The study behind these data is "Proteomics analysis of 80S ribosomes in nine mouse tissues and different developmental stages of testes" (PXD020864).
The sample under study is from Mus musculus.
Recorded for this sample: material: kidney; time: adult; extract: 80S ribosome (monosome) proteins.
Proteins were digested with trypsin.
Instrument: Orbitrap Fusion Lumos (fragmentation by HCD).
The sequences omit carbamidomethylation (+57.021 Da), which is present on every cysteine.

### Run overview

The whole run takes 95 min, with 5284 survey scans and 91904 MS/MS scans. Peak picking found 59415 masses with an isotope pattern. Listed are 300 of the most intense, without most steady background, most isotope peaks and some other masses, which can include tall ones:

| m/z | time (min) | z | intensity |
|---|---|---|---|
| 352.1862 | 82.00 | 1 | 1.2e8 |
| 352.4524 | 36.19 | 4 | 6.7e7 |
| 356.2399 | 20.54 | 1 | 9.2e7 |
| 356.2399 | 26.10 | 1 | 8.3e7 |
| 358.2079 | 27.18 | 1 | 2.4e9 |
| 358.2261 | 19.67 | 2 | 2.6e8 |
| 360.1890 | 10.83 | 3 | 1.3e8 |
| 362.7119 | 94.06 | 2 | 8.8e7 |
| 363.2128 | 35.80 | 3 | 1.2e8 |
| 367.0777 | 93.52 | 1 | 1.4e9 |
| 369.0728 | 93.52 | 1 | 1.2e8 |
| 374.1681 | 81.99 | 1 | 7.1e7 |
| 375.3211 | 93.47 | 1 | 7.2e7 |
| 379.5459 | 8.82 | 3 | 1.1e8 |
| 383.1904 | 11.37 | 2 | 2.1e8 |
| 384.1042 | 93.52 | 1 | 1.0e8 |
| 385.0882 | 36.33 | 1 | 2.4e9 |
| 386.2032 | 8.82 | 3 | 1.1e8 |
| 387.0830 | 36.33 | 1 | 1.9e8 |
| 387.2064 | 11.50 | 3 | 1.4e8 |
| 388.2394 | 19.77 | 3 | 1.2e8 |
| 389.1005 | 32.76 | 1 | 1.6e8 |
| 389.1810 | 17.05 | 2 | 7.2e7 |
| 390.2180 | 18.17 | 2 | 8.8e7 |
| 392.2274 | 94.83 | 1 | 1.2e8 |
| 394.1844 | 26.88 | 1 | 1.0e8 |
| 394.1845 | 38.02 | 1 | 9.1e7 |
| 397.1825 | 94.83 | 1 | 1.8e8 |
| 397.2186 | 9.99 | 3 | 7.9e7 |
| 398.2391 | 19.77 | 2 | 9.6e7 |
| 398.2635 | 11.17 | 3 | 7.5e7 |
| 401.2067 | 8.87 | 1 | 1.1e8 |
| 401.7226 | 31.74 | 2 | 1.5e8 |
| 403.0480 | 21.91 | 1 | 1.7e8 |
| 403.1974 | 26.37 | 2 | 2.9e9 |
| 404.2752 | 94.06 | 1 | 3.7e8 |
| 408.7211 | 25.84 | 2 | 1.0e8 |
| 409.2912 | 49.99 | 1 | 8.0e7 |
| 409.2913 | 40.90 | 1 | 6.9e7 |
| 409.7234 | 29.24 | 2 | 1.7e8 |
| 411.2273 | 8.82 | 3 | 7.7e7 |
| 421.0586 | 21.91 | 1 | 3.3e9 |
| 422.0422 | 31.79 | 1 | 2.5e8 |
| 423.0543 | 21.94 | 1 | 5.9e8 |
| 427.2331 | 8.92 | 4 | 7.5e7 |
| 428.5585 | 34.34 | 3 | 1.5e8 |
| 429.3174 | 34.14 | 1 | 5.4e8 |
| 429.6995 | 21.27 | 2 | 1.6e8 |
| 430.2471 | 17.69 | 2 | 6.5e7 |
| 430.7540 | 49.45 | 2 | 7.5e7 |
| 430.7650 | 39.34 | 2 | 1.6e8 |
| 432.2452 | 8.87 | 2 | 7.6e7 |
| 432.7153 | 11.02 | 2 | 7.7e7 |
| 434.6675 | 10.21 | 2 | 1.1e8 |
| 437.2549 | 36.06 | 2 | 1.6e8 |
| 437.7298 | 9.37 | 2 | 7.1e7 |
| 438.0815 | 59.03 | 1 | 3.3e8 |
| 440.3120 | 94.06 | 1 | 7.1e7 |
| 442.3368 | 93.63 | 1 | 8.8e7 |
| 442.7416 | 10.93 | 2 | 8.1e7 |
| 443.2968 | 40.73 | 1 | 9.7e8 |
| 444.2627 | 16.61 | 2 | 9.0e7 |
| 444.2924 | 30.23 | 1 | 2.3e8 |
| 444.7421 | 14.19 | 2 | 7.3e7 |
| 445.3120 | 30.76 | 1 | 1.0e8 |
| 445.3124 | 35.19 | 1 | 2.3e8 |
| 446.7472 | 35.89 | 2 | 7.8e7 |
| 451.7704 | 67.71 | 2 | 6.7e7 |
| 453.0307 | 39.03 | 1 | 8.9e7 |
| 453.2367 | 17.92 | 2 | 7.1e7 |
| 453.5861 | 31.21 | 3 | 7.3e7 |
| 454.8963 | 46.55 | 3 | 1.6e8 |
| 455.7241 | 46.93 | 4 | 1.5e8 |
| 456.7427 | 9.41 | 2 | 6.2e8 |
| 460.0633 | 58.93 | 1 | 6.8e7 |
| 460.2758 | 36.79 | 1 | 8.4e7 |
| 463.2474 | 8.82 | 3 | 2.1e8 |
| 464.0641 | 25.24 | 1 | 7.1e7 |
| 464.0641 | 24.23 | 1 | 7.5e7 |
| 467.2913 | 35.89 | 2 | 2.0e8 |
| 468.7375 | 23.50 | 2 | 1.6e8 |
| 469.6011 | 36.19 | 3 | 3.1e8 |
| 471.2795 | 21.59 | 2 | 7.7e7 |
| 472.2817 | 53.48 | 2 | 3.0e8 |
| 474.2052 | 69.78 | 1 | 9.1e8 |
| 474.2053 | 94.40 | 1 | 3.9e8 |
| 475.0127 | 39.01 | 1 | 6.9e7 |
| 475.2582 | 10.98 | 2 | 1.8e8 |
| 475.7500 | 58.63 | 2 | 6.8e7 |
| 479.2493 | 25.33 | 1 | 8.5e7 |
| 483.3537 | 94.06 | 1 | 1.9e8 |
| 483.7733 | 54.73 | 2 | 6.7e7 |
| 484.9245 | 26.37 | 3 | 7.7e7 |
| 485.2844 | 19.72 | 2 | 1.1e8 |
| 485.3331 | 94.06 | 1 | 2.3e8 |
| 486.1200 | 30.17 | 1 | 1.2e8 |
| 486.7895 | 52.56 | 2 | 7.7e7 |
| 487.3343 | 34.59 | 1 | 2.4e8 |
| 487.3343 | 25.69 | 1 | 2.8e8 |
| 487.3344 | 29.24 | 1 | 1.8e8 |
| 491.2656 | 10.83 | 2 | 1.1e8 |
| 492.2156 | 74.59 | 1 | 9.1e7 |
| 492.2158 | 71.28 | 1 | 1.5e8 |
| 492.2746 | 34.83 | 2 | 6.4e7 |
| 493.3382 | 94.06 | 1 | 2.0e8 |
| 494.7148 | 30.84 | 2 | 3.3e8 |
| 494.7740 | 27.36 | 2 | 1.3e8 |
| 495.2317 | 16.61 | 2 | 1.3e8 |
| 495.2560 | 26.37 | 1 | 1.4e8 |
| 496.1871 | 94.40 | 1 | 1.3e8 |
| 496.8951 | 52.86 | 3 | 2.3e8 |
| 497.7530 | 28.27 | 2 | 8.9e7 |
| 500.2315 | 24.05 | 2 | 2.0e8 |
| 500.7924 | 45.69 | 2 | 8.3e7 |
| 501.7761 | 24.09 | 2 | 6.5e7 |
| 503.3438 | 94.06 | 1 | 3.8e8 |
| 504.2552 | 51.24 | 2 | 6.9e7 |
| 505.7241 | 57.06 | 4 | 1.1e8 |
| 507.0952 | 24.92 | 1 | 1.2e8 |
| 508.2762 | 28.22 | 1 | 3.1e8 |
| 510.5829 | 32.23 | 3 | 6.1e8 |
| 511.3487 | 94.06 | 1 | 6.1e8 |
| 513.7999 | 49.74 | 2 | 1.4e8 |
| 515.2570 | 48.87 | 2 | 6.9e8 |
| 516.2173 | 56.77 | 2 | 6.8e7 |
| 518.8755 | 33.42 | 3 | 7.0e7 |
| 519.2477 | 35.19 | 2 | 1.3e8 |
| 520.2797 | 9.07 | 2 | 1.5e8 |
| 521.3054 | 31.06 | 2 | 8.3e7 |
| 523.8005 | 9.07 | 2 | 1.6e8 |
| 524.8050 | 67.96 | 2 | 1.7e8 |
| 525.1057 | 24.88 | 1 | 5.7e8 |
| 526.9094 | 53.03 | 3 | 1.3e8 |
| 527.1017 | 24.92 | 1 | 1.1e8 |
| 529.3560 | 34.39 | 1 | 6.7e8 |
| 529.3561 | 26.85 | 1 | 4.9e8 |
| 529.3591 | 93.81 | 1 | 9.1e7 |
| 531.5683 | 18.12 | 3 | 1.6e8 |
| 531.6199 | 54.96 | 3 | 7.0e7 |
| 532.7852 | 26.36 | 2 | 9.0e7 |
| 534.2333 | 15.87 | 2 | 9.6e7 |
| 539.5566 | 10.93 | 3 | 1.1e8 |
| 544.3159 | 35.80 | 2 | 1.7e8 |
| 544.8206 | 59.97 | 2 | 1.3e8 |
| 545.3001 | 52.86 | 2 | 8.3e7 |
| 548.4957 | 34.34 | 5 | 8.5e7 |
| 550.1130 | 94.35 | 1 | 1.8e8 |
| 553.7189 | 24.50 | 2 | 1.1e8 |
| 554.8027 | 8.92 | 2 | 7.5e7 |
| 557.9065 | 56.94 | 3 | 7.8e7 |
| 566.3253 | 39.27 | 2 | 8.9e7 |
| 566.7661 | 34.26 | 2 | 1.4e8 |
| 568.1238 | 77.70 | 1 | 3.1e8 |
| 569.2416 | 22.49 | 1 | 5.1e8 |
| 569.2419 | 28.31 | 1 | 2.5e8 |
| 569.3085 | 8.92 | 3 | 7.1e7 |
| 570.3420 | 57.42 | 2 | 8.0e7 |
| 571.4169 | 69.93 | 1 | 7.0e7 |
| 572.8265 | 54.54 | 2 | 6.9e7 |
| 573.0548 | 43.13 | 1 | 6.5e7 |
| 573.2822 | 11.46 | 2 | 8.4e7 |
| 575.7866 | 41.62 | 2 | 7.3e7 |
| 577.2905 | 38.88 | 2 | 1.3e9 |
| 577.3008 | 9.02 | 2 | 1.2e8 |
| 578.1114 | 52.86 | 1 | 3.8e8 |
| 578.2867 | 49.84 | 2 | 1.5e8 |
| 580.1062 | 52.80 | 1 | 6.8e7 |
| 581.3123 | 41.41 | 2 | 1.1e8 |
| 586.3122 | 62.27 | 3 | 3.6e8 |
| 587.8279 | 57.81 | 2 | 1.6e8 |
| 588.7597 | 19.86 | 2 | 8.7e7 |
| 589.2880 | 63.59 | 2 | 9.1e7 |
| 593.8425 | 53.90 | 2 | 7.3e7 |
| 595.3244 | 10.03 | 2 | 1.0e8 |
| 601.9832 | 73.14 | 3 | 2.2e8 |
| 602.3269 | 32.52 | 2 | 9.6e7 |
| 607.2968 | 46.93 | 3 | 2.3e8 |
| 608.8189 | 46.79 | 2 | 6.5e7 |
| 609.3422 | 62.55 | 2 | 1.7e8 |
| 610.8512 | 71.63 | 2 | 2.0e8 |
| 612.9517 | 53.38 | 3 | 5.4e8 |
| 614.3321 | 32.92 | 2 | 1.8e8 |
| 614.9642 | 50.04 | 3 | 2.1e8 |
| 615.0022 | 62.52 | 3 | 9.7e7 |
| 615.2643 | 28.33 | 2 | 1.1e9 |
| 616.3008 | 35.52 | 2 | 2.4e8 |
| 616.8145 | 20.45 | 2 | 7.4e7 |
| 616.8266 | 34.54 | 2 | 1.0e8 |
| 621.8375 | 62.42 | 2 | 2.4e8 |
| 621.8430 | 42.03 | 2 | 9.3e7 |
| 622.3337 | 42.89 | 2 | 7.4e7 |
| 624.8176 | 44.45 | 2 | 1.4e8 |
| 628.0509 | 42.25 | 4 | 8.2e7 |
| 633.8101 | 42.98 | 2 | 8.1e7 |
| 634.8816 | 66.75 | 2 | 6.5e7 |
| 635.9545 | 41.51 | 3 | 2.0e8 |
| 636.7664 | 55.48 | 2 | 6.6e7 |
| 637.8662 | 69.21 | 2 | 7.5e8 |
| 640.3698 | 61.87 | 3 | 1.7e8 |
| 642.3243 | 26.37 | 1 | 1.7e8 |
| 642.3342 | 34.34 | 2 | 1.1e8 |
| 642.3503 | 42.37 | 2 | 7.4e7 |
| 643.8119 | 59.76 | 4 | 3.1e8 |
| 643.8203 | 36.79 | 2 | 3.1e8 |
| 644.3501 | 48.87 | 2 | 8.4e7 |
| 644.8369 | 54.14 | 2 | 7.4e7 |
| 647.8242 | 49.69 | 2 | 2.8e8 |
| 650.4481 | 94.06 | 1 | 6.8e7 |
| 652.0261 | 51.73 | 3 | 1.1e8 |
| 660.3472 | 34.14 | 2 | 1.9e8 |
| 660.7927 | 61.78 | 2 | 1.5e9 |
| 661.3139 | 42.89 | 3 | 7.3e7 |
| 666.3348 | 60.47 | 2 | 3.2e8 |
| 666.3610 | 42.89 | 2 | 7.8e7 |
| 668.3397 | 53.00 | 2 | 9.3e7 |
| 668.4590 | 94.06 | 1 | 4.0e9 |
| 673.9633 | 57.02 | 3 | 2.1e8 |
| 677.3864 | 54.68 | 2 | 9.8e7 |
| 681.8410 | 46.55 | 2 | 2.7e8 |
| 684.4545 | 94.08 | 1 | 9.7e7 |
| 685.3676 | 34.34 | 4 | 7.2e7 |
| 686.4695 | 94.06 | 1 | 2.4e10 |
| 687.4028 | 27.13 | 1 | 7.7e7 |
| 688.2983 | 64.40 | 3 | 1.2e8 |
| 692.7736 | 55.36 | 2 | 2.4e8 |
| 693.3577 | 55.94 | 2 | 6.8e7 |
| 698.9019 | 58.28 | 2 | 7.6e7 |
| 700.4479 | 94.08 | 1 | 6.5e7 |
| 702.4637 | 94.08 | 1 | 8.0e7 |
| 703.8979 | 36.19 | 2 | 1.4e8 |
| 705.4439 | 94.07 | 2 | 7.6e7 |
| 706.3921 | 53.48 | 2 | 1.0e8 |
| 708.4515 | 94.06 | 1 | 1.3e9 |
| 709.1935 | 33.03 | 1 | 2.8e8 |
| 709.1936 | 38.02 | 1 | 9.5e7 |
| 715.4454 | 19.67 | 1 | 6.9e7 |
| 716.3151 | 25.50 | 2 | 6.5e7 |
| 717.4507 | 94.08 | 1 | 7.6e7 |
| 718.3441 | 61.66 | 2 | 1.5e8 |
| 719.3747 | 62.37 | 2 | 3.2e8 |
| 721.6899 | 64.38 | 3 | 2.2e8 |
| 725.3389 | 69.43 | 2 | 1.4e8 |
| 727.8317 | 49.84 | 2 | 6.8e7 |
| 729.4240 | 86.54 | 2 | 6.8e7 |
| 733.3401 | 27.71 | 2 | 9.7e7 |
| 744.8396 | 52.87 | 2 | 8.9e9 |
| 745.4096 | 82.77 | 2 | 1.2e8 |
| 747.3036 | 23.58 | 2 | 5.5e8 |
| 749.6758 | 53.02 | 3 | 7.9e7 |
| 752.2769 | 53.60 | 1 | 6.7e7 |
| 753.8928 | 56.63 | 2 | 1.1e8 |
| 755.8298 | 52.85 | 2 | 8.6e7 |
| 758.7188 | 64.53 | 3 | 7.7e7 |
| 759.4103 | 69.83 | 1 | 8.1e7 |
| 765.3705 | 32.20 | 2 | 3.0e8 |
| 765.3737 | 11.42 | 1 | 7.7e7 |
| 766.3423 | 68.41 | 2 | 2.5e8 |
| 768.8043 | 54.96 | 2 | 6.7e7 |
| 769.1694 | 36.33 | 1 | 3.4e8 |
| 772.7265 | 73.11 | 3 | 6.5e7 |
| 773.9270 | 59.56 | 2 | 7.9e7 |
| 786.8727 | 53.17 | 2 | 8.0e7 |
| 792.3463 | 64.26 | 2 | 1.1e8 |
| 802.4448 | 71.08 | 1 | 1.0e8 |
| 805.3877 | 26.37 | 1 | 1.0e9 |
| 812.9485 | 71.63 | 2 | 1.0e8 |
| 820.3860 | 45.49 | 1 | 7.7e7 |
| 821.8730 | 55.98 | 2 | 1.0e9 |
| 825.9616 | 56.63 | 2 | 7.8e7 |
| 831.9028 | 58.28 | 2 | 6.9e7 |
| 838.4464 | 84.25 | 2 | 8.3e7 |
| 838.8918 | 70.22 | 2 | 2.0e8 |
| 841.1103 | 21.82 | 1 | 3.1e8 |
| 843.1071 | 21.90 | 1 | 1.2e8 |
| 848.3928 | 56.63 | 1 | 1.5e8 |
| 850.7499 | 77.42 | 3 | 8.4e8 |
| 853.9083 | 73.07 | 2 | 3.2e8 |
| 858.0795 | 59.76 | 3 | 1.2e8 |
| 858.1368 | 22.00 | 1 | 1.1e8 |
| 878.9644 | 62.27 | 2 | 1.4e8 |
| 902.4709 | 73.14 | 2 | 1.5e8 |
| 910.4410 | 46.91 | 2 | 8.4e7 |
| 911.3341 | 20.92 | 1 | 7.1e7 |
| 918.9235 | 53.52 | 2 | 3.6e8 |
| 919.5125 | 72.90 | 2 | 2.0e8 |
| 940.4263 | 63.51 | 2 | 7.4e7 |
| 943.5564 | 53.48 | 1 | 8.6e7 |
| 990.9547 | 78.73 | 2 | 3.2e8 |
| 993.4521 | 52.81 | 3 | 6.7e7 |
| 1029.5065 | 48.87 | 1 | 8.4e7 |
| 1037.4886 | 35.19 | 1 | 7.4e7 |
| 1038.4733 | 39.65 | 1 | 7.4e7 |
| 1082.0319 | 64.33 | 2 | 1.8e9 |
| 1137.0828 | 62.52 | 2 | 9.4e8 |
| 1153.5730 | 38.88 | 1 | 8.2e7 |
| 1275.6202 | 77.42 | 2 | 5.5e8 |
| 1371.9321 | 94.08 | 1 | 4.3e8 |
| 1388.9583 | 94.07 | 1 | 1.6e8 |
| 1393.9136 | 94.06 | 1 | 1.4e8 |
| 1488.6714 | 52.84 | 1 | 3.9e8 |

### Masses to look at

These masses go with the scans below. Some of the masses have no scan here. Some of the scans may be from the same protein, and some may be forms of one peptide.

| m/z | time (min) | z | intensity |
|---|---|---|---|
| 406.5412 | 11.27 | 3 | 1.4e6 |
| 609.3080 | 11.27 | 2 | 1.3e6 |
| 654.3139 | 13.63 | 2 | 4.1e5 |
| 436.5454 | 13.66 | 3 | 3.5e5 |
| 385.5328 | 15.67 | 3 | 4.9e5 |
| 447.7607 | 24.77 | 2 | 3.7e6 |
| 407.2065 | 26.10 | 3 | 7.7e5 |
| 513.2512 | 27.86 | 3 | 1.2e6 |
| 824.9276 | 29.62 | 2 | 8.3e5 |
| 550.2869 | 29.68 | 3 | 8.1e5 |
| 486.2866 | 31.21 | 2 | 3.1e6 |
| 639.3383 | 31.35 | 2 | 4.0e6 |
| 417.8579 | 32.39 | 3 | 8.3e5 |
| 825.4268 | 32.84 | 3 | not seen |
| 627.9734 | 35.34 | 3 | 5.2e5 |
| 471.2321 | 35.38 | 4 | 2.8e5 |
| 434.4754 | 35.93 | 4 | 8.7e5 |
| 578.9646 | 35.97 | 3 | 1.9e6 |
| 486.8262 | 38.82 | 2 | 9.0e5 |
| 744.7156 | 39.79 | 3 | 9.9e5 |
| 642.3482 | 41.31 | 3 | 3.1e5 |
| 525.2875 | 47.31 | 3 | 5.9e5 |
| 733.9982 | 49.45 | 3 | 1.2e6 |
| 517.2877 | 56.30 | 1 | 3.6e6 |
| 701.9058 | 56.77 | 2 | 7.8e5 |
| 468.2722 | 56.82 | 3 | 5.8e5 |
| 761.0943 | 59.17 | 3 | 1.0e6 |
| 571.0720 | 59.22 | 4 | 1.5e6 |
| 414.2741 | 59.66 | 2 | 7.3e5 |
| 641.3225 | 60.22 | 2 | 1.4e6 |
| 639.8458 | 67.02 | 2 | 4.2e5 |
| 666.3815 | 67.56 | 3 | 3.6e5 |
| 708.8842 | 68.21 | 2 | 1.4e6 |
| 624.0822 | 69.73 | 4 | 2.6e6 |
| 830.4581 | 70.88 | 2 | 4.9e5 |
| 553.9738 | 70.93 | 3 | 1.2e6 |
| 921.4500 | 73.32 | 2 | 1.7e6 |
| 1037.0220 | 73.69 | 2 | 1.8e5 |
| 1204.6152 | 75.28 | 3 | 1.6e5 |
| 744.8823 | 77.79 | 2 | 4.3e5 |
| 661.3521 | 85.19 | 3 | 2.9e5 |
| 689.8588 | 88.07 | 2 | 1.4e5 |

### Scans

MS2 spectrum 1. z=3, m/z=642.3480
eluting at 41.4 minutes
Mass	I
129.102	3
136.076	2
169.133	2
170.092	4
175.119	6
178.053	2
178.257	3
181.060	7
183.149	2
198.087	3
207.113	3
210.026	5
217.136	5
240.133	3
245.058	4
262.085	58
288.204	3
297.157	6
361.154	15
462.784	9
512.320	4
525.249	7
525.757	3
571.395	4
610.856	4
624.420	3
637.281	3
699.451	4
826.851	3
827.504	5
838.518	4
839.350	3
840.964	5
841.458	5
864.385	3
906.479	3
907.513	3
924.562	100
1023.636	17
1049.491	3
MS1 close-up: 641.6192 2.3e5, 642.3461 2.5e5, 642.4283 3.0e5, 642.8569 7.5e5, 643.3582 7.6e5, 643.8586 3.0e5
Best candidate: not identified
Several fragments fit a peptide of similar m/z: NM[+15.9949]VPQQALVIR (2+, m/z 642.86): y1 = 175.12; b2 = 262.09; y2 = 288.20; b3 = 361.15; y5 = 571.40; y6 = 699.45; y8 = 924.56; y9 = 1023.64

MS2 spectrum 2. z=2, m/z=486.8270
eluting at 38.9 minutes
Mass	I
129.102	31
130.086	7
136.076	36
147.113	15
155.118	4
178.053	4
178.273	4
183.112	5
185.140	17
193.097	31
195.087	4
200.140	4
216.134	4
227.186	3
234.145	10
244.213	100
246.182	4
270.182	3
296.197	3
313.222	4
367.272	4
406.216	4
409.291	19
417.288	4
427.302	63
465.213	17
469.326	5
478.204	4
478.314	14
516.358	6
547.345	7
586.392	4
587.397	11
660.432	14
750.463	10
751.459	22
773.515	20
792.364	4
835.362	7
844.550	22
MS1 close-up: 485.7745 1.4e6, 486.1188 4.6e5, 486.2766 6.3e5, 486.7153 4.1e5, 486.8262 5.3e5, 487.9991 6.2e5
Best candidate: KAIISLLSK
Confidence in the match: 0.99
Ion assignments: y1-H2O = 129.10; y1-NH3 = 130.09; y1 = 147.11; b2-NH3 = 183.11; b2 = 200.14; y2-H2O = 216.13; y2 = 234.15; b3-NH3 = 296.20; b3 = 313.22; parent-NH3++ = 478.31; y5 = 547.35; y6 = 660.43; y7 = 773.52; y8 = 844.55

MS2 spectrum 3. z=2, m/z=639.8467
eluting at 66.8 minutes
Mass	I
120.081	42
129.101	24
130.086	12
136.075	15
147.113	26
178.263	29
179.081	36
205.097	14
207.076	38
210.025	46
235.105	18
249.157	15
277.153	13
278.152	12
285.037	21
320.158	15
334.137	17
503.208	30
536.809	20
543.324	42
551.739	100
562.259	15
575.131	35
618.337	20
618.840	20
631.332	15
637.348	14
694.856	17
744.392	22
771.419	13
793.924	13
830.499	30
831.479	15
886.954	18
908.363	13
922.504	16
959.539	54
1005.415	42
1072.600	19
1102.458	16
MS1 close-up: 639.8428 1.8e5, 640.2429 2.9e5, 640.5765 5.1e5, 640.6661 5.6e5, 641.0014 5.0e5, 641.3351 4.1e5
Best candidate: [+43.0058]-YLESVRPLMK
Confidence in the match: 0.85
Ion assignments: y1-H2O = 129.10; y1-NH3 = 130.09; Imm-Y = 136.08; y1 = 147.11; a1 = 179.08; b1 = 207.08; y2 = 278.15; b2 = 320.16; y9++ = 536.81; parent-NH3++ = 631.33; y7 = 830.50; y8 = 959.54; y9 = 1072.60

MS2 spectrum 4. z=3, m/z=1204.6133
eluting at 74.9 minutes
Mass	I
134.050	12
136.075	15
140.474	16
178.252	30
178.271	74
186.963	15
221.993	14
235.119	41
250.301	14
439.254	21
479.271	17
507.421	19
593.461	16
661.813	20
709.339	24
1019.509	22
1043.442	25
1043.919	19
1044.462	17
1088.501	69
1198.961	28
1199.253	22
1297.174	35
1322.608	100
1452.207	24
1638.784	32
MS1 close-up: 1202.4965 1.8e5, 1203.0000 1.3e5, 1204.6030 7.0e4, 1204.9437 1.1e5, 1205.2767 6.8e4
Best candidate: QCIVAHPVNPPYYVPLVELVPHPETAPATMDR as its M+1 isotope
Confidence in the match: 0.60
Ion assignments: Imm-Y = 136.08; int PLVE = 439.25; y12++ = 661.81; b6 = 709.34; b9 = 1019.51; y10 = 1088.50; y12 = 1322.61; b14 = 1638.78

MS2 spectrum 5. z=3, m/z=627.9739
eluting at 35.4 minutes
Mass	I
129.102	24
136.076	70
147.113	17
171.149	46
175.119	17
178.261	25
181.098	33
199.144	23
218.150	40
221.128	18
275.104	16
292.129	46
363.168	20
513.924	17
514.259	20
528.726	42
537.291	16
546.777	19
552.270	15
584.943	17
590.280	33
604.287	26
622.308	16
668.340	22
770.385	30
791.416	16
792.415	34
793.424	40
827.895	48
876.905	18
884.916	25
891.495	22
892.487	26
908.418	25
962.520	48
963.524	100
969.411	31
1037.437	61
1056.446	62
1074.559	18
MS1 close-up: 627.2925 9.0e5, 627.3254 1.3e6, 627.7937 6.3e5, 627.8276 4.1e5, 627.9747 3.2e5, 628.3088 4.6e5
Best candidate: LNDGFKDEATVTEMRR
Confidence in the match: 0.99
Ion assignments: y1 = 175.12; y13+++ = 513.92; y13+++ M+1 = 514.26; y9++ = 546.78; y15+++ = 590.28; y10++ = 604.29; parent-NH3+++ = 622.31; y11++ = 668.34; y13++ = 770.39; y6 = 791.42; y14++ = 827.90; y15++ = 884.92

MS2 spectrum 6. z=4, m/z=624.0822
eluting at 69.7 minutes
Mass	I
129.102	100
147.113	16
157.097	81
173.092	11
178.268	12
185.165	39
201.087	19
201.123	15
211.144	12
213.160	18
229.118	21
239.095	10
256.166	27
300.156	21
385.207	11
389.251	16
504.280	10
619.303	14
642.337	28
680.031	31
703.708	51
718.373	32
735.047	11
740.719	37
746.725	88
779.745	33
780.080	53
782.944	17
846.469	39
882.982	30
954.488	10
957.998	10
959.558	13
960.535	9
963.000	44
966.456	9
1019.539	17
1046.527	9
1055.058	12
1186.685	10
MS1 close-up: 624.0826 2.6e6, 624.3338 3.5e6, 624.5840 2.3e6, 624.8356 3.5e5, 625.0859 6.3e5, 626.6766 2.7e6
Best candidate: [+43.0058]-LVEALCAEHQINLIKVDDNKK
Confidence in the match: 0.75
Ion assignments: a1 = 129.10; y1 = 147.11; b1 = 157.10; int EA-CO = 173.09; int EA = 201.09; int VE-CO = 201.12; int VE = 229.12; b2 = 256.17; int VEA = 300.16; b3 = 385.21; y3 = 389.25; y4 = 504.28; y5 = 619.30; y16+++ = 642.34; y17+++ = 680.03; y18+++ = 703.71; y6 = 718.37; y19+++ = 746.73; y20+++ = 779.75; y20+++ M+1 = 780.08; y13++ = 782.94; y7 = 846.47; y15++ = 882.98; y16-NH3++ = 954.49; y8 = 959.56; y16++ = 963.00; y17++ = 1019.54; y18++ = 1055.06; y10 = 1186.69

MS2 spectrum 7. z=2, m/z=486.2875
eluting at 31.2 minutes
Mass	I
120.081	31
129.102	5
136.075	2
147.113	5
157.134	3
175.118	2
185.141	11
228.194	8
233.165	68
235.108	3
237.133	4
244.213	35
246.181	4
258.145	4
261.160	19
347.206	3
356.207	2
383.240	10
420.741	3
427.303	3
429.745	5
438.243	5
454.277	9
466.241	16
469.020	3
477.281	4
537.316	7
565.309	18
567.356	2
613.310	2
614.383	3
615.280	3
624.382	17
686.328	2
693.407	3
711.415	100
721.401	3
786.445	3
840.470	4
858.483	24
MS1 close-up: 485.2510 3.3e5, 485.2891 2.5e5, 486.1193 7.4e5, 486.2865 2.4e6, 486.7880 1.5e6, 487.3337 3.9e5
Best candidate: LFSGLAHVK
Confidence in the match: 0.99
Ion assignments: Imm-F = 120.08; y1-H2O = 129.10; y1 = 147.11; a2 = 233.17; int FS = 235.11; int HV = 237.13; y2 = 246.18; int SGL = 258.15; b2 = 261.16; y7-H2O++ = 347.21; y7++ = 356.21; y3 = 383.24; y8-H2O++ = 420.74; y8++ = 429.75; y4 = 454.28; parent-H2O++ = 477.28; y5 = 567.36; y6 = 624.38; y7-H2O = 693.41; y7 = 711.42; y8-H2O = 840.47; y8 = 858.48

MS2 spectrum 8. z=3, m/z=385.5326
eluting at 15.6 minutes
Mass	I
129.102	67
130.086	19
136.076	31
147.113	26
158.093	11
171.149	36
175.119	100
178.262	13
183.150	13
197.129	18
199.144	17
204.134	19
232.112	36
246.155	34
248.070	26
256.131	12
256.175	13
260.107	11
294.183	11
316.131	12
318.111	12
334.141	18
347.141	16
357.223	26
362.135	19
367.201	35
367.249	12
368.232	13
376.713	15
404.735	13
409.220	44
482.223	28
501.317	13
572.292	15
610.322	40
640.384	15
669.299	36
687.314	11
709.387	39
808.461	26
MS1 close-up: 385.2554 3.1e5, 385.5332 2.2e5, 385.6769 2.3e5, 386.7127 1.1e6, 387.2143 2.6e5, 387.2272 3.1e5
Best candidate: SCVVVKDYGK
Confidence in the match: 0.99
Ion assignments: y1-H2O = 129.10; y1-NH3 = 130.09; Imm-Y = 136.08; y1 = 147.11; y2 = 204.13; b2 = 248.07; b3 = 347.14; y3 = 367.20; y7++ = 404.74; y4 = 482.22; y5 = 610.32; y6 = 709.39; y7 = 808.46

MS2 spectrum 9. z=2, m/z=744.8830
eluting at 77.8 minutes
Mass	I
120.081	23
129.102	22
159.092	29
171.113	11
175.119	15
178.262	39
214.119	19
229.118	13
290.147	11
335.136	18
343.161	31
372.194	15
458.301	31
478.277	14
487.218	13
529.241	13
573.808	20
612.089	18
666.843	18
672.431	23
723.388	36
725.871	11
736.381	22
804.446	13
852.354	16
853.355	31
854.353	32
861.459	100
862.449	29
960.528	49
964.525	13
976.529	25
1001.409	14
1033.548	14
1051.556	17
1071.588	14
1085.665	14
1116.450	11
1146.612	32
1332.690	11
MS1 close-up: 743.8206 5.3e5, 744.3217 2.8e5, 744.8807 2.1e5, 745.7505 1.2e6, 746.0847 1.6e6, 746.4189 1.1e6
Best candidate: [+43.0058]-LGEWVGLCKIDR
Confidence in the match: 0.85
Ion assignments: a1 = 129.10; Imm-W = 159.09; int GL = 171.11; y1 = 175.12; b2 = 214.12; int ID = 229.12; y2 = 290.15; b3 = 343.16; b4 = 529.24; y9++ = 573.81; y11++ = 666.84; parent-NH3++ = 736.38; y6 = 804.45; y7 = 861.46; y8 = 960.53; y9 = 1146.61; y11 = 1332.69

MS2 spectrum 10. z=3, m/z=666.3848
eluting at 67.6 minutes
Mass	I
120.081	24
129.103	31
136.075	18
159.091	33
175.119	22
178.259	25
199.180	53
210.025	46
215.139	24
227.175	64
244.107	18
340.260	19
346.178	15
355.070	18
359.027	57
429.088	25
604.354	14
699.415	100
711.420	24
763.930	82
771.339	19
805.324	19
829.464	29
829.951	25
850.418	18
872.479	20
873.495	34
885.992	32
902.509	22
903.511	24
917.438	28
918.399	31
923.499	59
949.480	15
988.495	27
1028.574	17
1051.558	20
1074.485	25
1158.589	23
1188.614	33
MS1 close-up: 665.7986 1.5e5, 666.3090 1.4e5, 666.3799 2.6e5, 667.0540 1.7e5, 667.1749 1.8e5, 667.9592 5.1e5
Best candidate: LLLMPLKHQPDFIYLR
Confidence in the match: 0.99
Ion assignments: Imm-F = 120.08; Imm-Y = 136.08; y1 = 175.12; a2 = 199.18; b2 = 227.18; b3 = 340.26; int PLKHQ = 604.35; y5 = 711.42; y12++ = 763.93; y14++ = 885.99; b15-NH3++ = 903.51; y7 = 923.50; y8 = 1051.56; y9 = 1188.61

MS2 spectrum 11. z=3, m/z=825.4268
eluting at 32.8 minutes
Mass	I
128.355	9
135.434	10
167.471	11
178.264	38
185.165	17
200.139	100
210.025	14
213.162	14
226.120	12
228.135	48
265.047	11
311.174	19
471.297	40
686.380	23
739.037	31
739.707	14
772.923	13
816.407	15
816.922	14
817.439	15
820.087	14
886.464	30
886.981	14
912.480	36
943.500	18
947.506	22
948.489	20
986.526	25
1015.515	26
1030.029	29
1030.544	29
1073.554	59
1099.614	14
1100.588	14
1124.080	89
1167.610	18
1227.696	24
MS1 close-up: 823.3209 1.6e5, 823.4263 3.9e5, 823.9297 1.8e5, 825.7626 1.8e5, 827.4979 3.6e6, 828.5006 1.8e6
Best candidate: NLTSSSLNDISDKPEKDQLKNK
Confidence in the match: 0.90
Ion assignments: a2 = 200.14; b2 = 228.14; b3-H2O = 311.17; y15++ = 886.46; y17++ = 986.53; y19++ = 1073.55; y9 = 1099.61; y20++ = 1124.08

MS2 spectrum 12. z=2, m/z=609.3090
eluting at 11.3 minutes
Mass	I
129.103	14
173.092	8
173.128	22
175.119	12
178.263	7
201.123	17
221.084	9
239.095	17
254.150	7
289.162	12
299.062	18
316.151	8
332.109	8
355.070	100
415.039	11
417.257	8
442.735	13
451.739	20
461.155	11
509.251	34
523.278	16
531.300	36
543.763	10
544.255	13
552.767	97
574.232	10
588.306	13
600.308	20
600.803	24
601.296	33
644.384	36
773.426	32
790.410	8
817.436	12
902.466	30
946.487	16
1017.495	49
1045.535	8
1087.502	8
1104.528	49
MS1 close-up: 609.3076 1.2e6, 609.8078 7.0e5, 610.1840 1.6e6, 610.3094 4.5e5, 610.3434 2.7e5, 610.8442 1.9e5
Best candidate: ISDEEINKNR
Confidence in the match: 0.99
Ion assignments: a2 = 173.13; y1 = 175.12; b2 = 201.12; y2 = 289.16; b3 = 316.15; int SDE = 332.11; y3 = 417.26; y7-H2O++ = 442.74; y7++ = 451.74; int SDEE = 461.16; y8++ = 509.25; y4 = 531.30; y9-H2O++ = 543.76; y9-NH3++ = 544.26; y9++ = 552.77; b5 = 574.23; parent-H2O++ = 600.31; y5 = 644.38; y6 = 773.43; y7 = 902.47; y8 = 1017.50; y9-NH3 = 1087.50; y9 = 1104.53

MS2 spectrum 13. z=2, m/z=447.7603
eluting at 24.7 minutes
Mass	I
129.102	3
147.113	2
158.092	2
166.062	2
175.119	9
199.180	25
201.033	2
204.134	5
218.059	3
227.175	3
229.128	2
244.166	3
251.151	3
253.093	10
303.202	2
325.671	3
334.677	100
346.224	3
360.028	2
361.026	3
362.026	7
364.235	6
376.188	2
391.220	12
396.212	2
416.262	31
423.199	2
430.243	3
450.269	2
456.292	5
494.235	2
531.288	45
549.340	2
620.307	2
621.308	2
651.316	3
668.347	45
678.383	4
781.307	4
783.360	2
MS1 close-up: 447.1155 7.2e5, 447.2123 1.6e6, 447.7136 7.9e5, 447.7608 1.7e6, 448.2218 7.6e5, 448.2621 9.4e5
Best candidate: LIHDGLAR
Confidence in the match: 0.99
Ion assignments: y1-NH3 = 158.09; y1 = 175.12; a2 = 199.18; b2 = 227.18; y2-NH3 = 229.13; int IH = 251.15; int HD = 253.09; y6-H2O++ = 325.67; y6++ = 334.68; b3-H2O = 346.22; b3 = 364.24; y7++ = 391.22; y4 = 416.26; int IHDG = 423.20; y5 = 531.29; y6-NH3 = 651.32; y6 = 668.35

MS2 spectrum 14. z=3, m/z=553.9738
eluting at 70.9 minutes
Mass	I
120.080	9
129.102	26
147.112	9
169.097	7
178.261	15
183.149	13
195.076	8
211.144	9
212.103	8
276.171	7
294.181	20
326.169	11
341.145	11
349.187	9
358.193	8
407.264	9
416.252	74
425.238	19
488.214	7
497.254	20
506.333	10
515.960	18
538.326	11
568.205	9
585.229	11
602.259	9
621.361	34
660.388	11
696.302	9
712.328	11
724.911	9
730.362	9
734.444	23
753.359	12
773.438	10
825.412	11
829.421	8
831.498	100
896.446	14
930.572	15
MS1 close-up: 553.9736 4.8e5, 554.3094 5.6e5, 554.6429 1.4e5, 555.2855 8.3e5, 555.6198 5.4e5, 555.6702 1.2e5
Best candidate: NPENFKVPLDVIFK
Confidence in the match: 0.99
Ion assignments: Imm-F = 120.08; y1-H2O = 129.10; y1 = 147.11; int PL-CO = 183.15; b2-NH3 = 195.08; int PL = 211.14; b2 = 212.10; y2-H2O = 276.17; y2 = 294.18; int PLD = 326.17; b3 = 341.15; y3 = 407.26; y7++ = 416.25; int VPLD = 425.24; int PENF = 488.21; y4 = 506.33; y13+++ = 515.96; int PLDVI = 538.33; b5-NH3 = 585.23; b5 = 602.26; y5 = 621.36; y11++ = 660.39; y12++ = 724.91; y6 = 734.44; y13++ = 773.44; b7 = 829.42; y7 = 831.50; y8 = 930.57

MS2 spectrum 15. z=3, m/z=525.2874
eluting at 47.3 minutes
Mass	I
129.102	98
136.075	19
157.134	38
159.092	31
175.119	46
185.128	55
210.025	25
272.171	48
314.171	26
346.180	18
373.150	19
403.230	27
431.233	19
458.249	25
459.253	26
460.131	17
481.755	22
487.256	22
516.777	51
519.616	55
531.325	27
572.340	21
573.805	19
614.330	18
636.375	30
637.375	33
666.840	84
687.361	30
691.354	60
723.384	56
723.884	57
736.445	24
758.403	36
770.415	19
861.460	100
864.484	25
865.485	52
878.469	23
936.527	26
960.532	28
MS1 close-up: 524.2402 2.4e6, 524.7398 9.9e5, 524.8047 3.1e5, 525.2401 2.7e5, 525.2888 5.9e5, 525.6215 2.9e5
Compared with scan 9, this peptide measures about 85.09 Da heavier. Recurring here: that scan's y1, y7, y8, y9++ and y11++. Moved by the same mass: that scan's b4 to 614.33 (b5 here).
Best candidate: KLGEWVGLCKIDR
Confidence in the match: 0.99
Ion assignments: Imm-W = 159.09; y1 = 175.12; y5++ = 346.18; int GEW = 373.15; y3 = 403.23; y7++ = 431.23; parent-NH3+++ = 519.62; y4 = 531.33; y9++ = 573.81; b5 = 614.33; y11++ = 666.84; y5 = 691.35; y12++ = 723.38; y12++ M+1 = 723.88; b7 = 770.42; y7 = 861.46; b8-H2O = 865.49; y8 = 960.53

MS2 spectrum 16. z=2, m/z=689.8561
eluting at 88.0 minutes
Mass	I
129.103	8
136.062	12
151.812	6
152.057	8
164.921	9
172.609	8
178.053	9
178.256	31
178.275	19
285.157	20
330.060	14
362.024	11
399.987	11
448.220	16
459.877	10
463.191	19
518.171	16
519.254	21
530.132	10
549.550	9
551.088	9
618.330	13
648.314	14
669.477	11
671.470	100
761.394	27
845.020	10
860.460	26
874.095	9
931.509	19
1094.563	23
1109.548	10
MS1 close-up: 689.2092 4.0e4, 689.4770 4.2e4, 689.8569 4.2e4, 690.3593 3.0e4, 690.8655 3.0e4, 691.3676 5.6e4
Best candidate: [+43.0058]-LQYAVISEAWR
Confidence in the match: 0.90
Ion assignments: a1 = 129.10; b2 = 285.16; b3 = 448.22; b4 = 519.25; b5 = 618.33; y5 = 648.31; y6 = 761.39; y7 = 860.46; y8 = 931.51; y9 = 1094.56

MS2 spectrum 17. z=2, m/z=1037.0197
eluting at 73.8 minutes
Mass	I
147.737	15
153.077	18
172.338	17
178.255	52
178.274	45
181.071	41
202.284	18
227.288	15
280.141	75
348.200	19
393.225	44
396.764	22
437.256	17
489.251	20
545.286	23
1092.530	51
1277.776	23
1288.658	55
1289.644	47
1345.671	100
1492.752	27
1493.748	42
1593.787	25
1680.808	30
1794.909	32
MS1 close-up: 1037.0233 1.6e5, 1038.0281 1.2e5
Best candidate: [+43.0058]-HVLSTFGPVPEFSGATVER
Confidence in the match: 0.40
Ion assignments: a1 = 153.08; b1 = 181.07; b2 = 280.14; b3 = 393.23; y10 = 1092.53; y12 = 1288.66; y13 = 1345.67; y14 = 1492.75; y14 M+1 = 1493.75; y15 = 1593.79; y16 = 1680.81

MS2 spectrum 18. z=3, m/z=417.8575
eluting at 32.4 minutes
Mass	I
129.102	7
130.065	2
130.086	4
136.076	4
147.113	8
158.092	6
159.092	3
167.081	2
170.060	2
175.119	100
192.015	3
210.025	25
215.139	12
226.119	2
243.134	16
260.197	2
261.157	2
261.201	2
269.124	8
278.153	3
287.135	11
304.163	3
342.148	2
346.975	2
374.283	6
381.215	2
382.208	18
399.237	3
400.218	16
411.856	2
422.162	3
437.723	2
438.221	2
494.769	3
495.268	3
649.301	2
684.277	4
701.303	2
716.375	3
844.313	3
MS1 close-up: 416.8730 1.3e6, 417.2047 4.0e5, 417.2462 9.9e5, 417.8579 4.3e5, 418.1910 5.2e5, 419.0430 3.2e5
Best candidate: QWRDDCLMK
Confidence in the match: 0.90
Ion assignments: y1-H2O = 129.10; y1-NH3 = 130.09; y1 = 147.11; Imm-W = 159.09; y2 = 278.15; b5-H2O++ = 342.15; parent-H2O+++ = 411.86; b6-H2O++ = 422.16; b5-NH3 = 684.28; b5 = 701.30; b6-NH3 = 844.31

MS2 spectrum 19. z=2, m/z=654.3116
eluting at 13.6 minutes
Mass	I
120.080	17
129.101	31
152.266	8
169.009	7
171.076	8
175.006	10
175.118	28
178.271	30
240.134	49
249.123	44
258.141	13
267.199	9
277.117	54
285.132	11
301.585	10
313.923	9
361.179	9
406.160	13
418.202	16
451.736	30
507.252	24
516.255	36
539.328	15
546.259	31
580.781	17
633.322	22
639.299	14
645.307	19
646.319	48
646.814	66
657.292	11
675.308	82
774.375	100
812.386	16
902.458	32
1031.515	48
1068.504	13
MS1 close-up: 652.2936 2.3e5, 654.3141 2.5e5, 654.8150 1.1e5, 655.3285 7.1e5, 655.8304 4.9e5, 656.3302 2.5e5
Best candidate: FEEKVEQGGER
Confidence in the match: 0.99
Ion assignments: Imm-F = 120.08; y1 = 175.12; int EK-H2O = 240.13; a2 = 249.12; int EK = 258.14; b2 = 277.12; y3 = 361.18; b3 = 406.16; y4 = 418.20; y8++ = 451.74; y9-H2O++ = 507.25; y9++ = 516.26; y5 = 546.26; y10++ = 580.78; b5 = 633.32; parent-H2O++ = 645.31; y6-H2O = 657.29; y6 = 675.31; y7 = 774.38; y8 = 902.46; y9 = 1031.52

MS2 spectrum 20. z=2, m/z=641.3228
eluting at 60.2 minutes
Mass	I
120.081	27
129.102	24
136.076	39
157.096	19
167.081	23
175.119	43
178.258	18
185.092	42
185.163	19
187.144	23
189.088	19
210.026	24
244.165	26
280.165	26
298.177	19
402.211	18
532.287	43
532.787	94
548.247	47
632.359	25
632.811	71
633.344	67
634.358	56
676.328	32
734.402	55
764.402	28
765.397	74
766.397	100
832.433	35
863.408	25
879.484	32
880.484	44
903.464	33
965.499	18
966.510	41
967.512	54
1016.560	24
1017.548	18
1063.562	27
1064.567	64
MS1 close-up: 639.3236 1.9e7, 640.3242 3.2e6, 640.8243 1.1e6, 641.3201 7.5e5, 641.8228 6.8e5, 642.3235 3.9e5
Best candidate: RFEDMIAPFR
Confidence in the match: 0.90
Ion assignments: Imm-F = 120.08; y1 = 175.12; y3-NH3 = 402.21; b4 = 548.25; parent-NH3++ = 632.81; y6 = 734.40; b7 = 863.41

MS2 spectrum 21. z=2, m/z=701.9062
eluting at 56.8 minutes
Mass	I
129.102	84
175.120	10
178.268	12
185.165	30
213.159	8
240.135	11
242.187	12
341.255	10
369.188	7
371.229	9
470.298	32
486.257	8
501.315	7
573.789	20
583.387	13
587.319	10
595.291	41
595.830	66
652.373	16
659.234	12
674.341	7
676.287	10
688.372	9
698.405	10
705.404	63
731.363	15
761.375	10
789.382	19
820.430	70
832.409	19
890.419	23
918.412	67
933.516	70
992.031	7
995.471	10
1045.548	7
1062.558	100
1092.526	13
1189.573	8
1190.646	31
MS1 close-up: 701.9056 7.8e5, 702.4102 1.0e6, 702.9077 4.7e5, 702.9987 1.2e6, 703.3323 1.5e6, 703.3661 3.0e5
Best candidate: VLKEIDGFVLNR
Confidence in the match: 0.99
Ion assignments: y1 = 175.12; a2 = 185.17; b2 = 213.16; int LK = 242.19; b3 = 341.26; int LKE = 371.23; b4 = 470.30; int KEID = 486.26; y4 = 501.32; b5 = 583.39; y10-NH3++ = 587.32; y10++ = 595.83; y11++ = 652.37; y6-NH3 = 688.37; b6 = 698.41; y6 = 705.40; y7 = 820.43; y8 = 933.52; y9 = 1062.56; y10 = 1190.65

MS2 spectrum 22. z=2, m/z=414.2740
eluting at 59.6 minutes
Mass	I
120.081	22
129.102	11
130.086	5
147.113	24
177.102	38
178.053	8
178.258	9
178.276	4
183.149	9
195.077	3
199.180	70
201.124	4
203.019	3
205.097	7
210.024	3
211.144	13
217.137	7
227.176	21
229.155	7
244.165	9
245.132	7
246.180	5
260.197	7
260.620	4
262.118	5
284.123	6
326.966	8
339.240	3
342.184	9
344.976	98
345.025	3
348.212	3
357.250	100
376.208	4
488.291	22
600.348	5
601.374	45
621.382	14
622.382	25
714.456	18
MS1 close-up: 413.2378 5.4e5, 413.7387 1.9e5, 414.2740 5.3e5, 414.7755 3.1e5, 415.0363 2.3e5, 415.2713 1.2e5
Best candidate: LLLMPLK
Confidence in the match: 0.99
Ion assignments: y1-H2O = 129.10; y1-NH3 = 130.09; y1 = 147.11; int PL-CO = 183.15; a2 = 199.18; int PL = 211.14; int LM-CO = 217.14; b2 = 227.18; int LM = 245.13; y2 = 260.20; y3-H2O = 339.24; int LMP = 342.18; y3 = 357.25; y4 = 488.29; y5 = 601.37; y6 = 714.46

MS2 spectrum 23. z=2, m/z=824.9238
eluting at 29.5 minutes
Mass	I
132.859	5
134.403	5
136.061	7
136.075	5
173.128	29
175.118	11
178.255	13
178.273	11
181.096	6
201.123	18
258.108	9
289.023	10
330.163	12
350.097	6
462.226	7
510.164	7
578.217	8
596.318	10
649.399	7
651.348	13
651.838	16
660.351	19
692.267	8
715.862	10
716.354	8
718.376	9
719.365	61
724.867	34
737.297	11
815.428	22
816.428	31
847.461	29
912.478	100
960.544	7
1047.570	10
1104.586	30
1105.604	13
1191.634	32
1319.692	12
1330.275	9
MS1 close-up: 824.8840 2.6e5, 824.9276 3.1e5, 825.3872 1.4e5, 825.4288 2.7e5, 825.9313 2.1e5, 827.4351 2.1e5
Best candidate: SLEQSGSLKGSLSAER
Confidence in the match: 0.99
Ion assignments: a2 = 173.13; y1 = 175.12; b2 = 201.12; int EQ = 258.11; b3 = 330.16; y4 = 462.23; y12++ = 596.32; y13-H2O++ = 651.35; y13-NH3++ = 651.84; y13++ = 660.35; y14-H2O++ = 715.86; y14-NH3++ = 716.35; y7 = 719.37; y14++ = 724.87; parent-NH3++ = 816.43; y8 = 847.46; b9-H2O = 912.48; y9 = 960.54; y10 = 1047.57; y11 = 1104.59; y12 = 1191.63; y13 = 1319.69

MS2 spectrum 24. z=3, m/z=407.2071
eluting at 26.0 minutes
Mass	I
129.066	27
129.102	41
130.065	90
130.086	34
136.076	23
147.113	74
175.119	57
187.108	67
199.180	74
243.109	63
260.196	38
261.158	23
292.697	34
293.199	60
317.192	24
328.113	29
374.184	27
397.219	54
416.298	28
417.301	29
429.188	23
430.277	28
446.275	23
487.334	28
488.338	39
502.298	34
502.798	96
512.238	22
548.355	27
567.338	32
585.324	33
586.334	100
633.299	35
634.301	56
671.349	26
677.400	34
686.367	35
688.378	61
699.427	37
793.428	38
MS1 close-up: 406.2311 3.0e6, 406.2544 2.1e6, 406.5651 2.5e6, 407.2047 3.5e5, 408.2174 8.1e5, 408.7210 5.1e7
Best candidate: VPDDPEHLAAR
Confidence in the match: 0.90
Ion assignments: y1 = 175.12; y3 = 317.19; y10+++ = 374.18; y7++ = 397.22; y4 = 430.28; y9++ = 512.24; y5 = 567.34; y7 = 793.43

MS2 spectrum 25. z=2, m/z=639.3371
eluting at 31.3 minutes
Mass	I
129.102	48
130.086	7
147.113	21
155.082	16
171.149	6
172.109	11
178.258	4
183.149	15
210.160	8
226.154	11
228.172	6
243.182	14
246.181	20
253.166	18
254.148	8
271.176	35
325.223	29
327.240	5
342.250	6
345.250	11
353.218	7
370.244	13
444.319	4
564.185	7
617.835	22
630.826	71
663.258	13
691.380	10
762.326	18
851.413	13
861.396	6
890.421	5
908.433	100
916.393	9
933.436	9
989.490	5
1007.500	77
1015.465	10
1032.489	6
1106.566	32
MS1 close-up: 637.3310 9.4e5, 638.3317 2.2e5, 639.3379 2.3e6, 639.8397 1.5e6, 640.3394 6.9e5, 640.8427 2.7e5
Best candidate: [+43.0058]-KVVGCSCVVVK
Confidence in the match: 0.90
Ion assignments: y1-H2O = 129.10; y1-NH3 = 130.09; y1 = 147.11; b1 = 172.11; y2-H2O = 228.17; a2 = 243.18; y2 = 246.18; b2-H2O = 253.17; b2-NH3 = 254.15; b2 = 271.18; y3-H2O = 327.24; a3 = 342.25; y3 = 345.25; b3-NH3 = 353.22; b3 = 370.24; y4 = 444.32; parent-NH3++ = 630.83; y6 = 691.38; y7 = 851.41; y8-H2O = 890.42; y8 = 908.43; b8-NH3 = 916.39; b8 = 933.44; y9-H2O = 989.49; y9 = 1007.50; b9-NH3 = 1015.47; b9 = 1032.49; y10 = 1106.57

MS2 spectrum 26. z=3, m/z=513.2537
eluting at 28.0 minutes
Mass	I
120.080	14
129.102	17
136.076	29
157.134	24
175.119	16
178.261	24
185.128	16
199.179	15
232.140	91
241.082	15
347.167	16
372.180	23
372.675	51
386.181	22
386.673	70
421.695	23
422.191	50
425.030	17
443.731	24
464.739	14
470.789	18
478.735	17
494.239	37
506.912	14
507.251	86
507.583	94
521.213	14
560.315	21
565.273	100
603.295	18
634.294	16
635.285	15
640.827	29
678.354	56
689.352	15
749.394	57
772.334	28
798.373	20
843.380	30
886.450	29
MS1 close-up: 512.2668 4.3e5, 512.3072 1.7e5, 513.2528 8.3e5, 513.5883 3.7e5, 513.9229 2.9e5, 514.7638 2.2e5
Best candidate: QEGSHLHALAFDGR
Confidence in the match: 0.99
Ion assignments: Imm-F = 120.08; int AL-CO = 157.13; y1 = 175.12; int AL = 185.13; y2 = 232.14; b2-NH3 = 241.08; y3 = 347.17; b7-H2O++ = 386.18; b7-NH3++ = 386.67; b8-H2O++ = 421.70; b8-NH3++ = 422.19; y8++ = 443.73; b9-NH3++ = 478.74; y4 = 494.24; parent-H2O+++ = 507.25; parent-NH3+++ = 507.58; b5-H2O = 521.21; y5 = 565.27; b6-H2O = 634.29; b6-NH3 = 635.29; y12++ = 640.83; y6 = 678.35; y7 = 749.39; b7-NH3 = 772.33; b8-NH3 = 843.38; y8 = 886.45

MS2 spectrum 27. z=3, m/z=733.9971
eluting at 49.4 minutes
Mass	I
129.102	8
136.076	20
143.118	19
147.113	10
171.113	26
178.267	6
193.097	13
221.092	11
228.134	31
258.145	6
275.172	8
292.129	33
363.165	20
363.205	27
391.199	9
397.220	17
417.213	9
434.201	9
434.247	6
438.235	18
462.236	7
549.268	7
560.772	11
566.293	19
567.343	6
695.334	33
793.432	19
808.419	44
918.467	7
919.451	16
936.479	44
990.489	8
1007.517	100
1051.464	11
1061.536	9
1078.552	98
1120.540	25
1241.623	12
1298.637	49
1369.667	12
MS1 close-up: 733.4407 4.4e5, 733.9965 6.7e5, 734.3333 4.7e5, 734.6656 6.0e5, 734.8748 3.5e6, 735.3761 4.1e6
Best candidate: VSEDMCMKVPDDPEHLAAR
Confidence in the match: 0.60
Ion assignments: y7++ = 397.22; y10++ = 560.77; y7 = 793.43; y10 = 1120.54
Another precursor seems to contribute: VAGYAAQLEQYQK (2+, m/z 734.88): y1 = 147.11; b2 = 171.11; b3 = 228.13; y2 = 275.17; b4 = 391.20; y3 = 438.24; b5 = 462.24; y4 = 566.29; y5 = 695.33; y6 = 808.42; y7 = 936.48; y8 = 1007.52; y9 = 1078.55; y10 = 1241.62; y11 = 1298.64; y12 = 1369.67

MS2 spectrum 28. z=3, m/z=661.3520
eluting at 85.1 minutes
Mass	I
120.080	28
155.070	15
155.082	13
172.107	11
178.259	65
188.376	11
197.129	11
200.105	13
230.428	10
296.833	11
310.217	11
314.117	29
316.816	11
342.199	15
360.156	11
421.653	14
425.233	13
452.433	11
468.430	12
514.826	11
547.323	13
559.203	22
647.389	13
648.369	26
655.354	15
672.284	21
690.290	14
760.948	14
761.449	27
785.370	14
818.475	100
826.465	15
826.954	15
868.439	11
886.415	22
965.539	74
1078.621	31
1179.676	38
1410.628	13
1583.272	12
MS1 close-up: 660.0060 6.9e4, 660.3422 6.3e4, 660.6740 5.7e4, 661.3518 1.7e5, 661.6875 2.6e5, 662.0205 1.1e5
Best candidate: QAMMDIITLFGLTANSKK
Confidence in the match: 0.99
Ion assignments: Imm-F = 120.08; a2 = 172.11; b2 = 200.11; b3-NH3 = 314.12; y5 = 547.32; b5-H2O = 559.20; y6 = 648.37; parent-H2O+++ = 655.35; b6-H2O = 672.28; b6 = 690.29; y14++ = 760.95; y7 = 761.45; b7-H2O = 785.37; y8 = 818.48; y15++ = 826.47; b8-H2O = 886.42; y9 = 965.54; y10 = 1078.62; y11 = 1179.68

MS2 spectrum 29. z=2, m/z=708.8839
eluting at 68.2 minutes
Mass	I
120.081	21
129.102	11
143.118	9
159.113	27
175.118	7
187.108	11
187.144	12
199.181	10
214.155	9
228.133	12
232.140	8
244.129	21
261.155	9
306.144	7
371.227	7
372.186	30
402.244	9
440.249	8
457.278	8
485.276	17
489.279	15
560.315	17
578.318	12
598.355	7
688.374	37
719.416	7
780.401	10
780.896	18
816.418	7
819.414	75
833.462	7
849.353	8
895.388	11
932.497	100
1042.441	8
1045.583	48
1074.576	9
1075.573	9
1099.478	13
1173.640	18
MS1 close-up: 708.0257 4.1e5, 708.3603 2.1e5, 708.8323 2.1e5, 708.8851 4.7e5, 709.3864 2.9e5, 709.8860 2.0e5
Best candidate: SGVQILMQASGLGR
Confidence in the match: 0.99
Ion assignments: y1 = 175.12; int VQ = 228.13; y2 = 232.14; b3 = 244.13; b4 = 372.19; y4 = 402.24; a5 = 457.28; b5 = 485.28; y5 = 489.28; y6 = 560.32; y11-H2O++ = 578.32; b6 = 598.36; y7 = 688.37; y8 = 819.41; y9 = 932.50; y10 = 1045.58; y11 = 1173.64

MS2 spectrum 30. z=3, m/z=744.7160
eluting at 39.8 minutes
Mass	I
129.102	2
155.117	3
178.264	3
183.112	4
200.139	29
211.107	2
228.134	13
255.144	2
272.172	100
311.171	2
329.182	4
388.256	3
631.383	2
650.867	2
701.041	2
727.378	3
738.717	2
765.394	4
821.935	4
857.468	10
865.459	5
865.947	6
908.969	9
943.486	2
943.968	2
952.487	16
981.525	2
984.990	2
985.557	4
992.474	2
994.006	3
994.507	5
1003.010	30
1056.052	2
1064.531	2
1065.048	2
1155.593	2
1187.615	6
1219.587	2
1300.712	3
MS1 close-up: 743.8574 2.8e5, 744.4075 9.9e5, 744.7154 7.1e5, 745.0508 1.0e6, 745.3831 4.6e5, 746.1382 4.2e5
Compared with scan 11, this peptide measures about 242.13 Da lighter. Recurring here: that scan's b2. Moved by the same mass, divided by the ion's charge: that scan's y9 to 857.47 (y7 here), y15++ to 765.39 (y13++ here), y17++ to 865.46 (y15++ here), y19++ to 952.49 (y17++ here), y20++ to 1003.01 (y18++ here).
Best candidate: NLTSSSLNDISDKPEKDQLK
Confidence in the match: 0.99
Ion assignments: y1-H2O = 129.10; a2 = 200.14; b2-NH3 = 211.11; b2 = 228.13; b3-H2O = 311.17; b3 = 329.18; y3 = 388.26; y5 = 631.38; y11++ = 650.87; parent-H2O+++ = 738.72; y13++ = 765.39; y14++ = 821.94; y7 = 857.47; y15++ = 865.46; y16++ = 908.97; y17-H2O++ = 943.49; y17-NH3++ = 943.97; y17++ = 952.49; y8 = 985.56; y18-H2O++ = 994.01; y18-NH3++ = 994.51; y18++ = 1003.01; y10 = 1187.62; y11 = 1300.71

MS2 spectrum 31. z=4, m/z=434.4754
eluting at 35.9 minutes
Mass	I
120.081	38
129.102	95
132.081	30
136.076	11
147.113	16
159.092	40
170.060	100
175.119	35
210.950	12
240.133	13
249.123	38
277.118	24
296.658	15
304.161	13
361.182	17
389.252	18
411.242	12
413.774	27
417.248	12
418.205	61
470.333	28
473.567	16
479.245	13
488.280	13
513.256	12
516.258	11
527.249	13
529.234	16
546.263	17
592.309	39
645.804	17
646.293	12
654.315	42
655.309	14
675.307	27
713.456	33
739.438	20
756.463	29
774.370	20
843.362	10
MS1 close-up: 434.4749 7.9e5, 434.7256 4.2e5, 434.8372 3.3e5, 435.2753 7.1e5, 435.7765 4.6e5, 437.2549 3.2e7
Compared with scan 19, this peptide measures about 427.26 Da heavier. Shared peaks include that scan's y1, y3, y4, y5, y6, y7 and y9++.
Best candidate: WIKFEEKVEQGGER
Confidence in the match: 0.99
Ion assignments: Imm-F = 120.08; Imm-W = 159.09; y1 = 175.12; y2 = 304.16; y3 = 361.18; int IKF = 389.25; b3-NH3 = 411.24; y4 = 418.21; y12+++ = 479.25; y9++ = 516.26; y5-NH3 = 529.23; y5 = 546.26; y11-NH3++ = 645.80; y11++ = 654.32; y6 = 675.31; y7 = 774.37

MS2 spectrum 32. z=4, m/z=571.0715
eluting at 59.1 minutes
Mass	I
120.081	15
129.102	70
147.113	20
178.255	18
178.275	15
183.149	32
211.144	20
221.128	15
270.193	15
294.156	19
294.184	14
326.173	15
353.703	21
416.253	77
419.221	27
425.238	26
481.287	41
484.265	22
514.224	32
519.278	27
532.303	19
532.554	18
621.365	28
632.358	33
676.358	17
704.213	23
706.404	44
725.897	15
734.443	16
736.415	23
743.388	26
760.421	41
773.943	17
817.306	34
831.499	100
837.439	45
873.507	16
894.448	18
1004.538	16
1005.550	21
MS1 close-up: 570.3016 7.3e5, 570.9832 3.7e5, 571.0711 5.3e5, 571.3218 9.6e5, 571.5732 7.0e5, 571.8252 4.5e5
Relative to scan 14, the neutral mass is about 621.36 Da heavier. Recurring here: scan 14's y1, y2, y5, y6, y7 and y7++.
Best candidate: GVHTVKNPENFKVPLDVIFK
Confidence in the match: 0.90
Ion assignments: Imm-F = 120.08; a2 = 129.10; y1 = 147.11; b3 = 294.16; y2 = 294.18; int PLD = 326.17; y7++ = 416.25; int VPLD = 425.24; b13+++ = 484.27; y5 = 621.37; b12++ = 676.36; b13++ = 725.90; y6 = 734.44; b7 = 736.42; y7 = 831.50

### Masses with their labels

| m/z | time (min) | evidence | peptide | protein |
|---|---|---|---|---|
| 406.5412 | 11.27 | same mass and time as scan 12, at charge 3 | ISDEEINKNR | Slc12a3 |
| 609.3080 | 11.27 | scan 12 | ISDEEINKNR | Slc12a3 |
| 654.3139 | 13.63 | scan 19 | FEEKVEQGGER | Slc4a4 |
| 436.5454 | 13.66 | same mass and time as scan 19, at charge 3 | FEEKVEQGGER | Slc4a4 |
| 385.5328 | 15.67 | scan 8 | SCVVVKDYGK | Rps12 |
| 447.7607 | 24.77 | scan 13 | LIHDGLAR | Rps12 |
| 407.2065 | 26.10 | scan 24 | VPDDPEHLAAR | Cryl1 |
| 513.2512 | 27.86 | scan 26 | QEGSHLHALAFDGR | Slc12a3 |
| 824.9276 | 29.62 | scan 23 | SLEQSGSLKGSLSAER | Cryl1 |
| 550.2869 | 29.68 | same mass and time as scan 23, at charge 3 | SLEQSGSLKGSLSAER | Cryl1 |
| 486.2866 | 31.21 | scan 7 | LFSGLAHVK | Cryl1 |
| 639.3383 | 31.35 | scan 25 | [+43.0058]-KVVGCSCVVVK | Rps12 |
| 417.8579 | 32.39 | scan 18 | QWRDDCLMK | Cryl1 |
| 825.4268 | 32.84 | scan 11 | NLTSSSLNDISDKPEKDQLKNK | Slc4a4 |
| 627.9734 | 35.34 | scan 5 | LNDGFKDEATVTEMRR | Slc12a3 |
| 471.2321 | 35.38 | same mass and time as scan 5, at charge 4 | LNDGFKDEATVTEMRR | Slc12a3 |
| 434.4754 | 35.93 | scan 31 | WIKFEEKVEQGGER | Slc4a4 |
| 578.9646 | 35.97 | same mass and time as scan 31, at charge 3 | WIKFEEKVEQGGER | Slc4a4 |
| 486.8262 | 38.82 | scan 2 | KAIISLLSK | Slc12a3 |
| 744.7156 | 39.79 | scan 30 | NLTSSSLNDISDKPEKDQLK | Slc4a4 |
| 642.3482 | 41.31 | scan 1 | unassigned | - |
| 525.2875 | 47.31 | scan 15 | KLGEWVGLCKIDR | Rps12 |
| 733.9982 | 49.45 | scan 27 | VSEDMCMKVPDDPEHLAAR (uncertain) | Cryl1, if the peptide is right |
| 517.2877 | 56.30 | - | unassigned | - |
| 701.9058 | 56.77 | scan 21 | VLKEIDGFVLNR | Cryl1 |
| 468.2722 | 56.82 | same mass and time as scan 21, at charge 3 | VLKEIDGFVLNR | Cryl1 |
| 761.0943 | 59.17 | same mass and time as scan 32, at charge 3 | GVHTVKNPENFKVPLDVIFK | Lamp2 |
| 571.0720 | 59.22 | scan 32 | GVHTVKNPENFKVPLDVIFK | Lamp2 |
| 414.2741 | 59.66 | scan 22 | LLLMPLK | Slc4a4 |
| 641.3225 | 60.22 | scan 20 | RFEDMIAPFR | Slc12a3 |
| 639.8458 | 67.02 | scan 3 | [+43.0058]-YLESVRPLMK | Cpt1a |
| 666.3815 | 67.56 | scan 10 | LLLMPLKHQPDFIYLR | Slc4a4 |
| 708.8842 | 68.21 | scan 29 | SGVQILMQASGLGR | Slc12a3 |
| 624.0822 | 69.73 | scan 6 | [+43.0058]-LVEALCAEHQINLIKVDDNKK (uncertain) | Rps12, if the peptide is right |
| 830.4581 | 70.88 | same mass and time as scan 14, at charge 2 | NPENFKVPLDVIFK | Lamp2 |
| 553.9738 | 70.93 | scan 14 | NPENFKVPLDVIFK | Lamp2 |
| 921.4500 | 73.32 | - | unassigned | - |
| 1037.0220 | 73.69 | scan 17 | [+43.0058]-HVLSTFGPVPEFSGATVER (only a guess) | Cryl1, if the peptide is right |
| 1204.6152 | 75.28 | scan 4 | QCIVAHPVNPPYYVPLVELVPHPETAPATMDR as its M+1 isotope (uncertain) | Cryl1, if the peptide is right |
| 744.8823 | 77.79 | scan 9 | [+43.0058]-LGEWVGLCKIDR | Rps12 |
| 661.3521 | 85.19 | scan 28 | QAMMDIITLFGLTANSKK | Cpt1a |
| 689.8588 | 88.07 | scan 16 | [+43.0058]-LQYAVISEAWR | Cryl1 |

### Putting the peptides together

- Scans 2, 5, 12, 20, 26 and 29: 6 peptides of Solute carrier family 12 member 3 (Slc12a3, P59158). These scans cover residues 93-106, 717-730, 858-866, 891-916 and 922-931 of its 1002 residues.
- Scans 3 and 28: 2 peptides of Carnitine O-palmitoyltransferase 1, liver isoform (Cpt1a, P97742). These scans cover residues 186-195 and 756-773 of its 773 residues.
- Scans 7, 16, 18, 21, 23 and 24: 6 peptides of Lambda-crystallin homolog (Cryl1, Q99KP3). These scans cover residues 55-70, 131-139, 186-208, 288-298 and 300-308 of its 319 residues. Scans 4, 17 and 27 may belong here too.
- Scans 8, 9, 13, 15 and 25: 5 peptides of Small ribosomal subunit protein eS12 (Rps12, P63323). These scans cover residues 26-33, 84-96 and 102-116 of its 132 residues. Scan 6 may belong here too.
- Scans 10, 11, 19, 22, 30 and 31: 6 peptides of Electrogenic sodium bicarbonate cotransporter 1 (Slc4a4, O88343). These scans cover residues 131-144, 252-273 and 928-943 of its 1079 residues.
- Scans 14 and 32: 2 peptides of Lysosome-associated membrane glycoprotein 2 (Lamp2, P17047). These scans cover residues 129-148 of its 415 residues.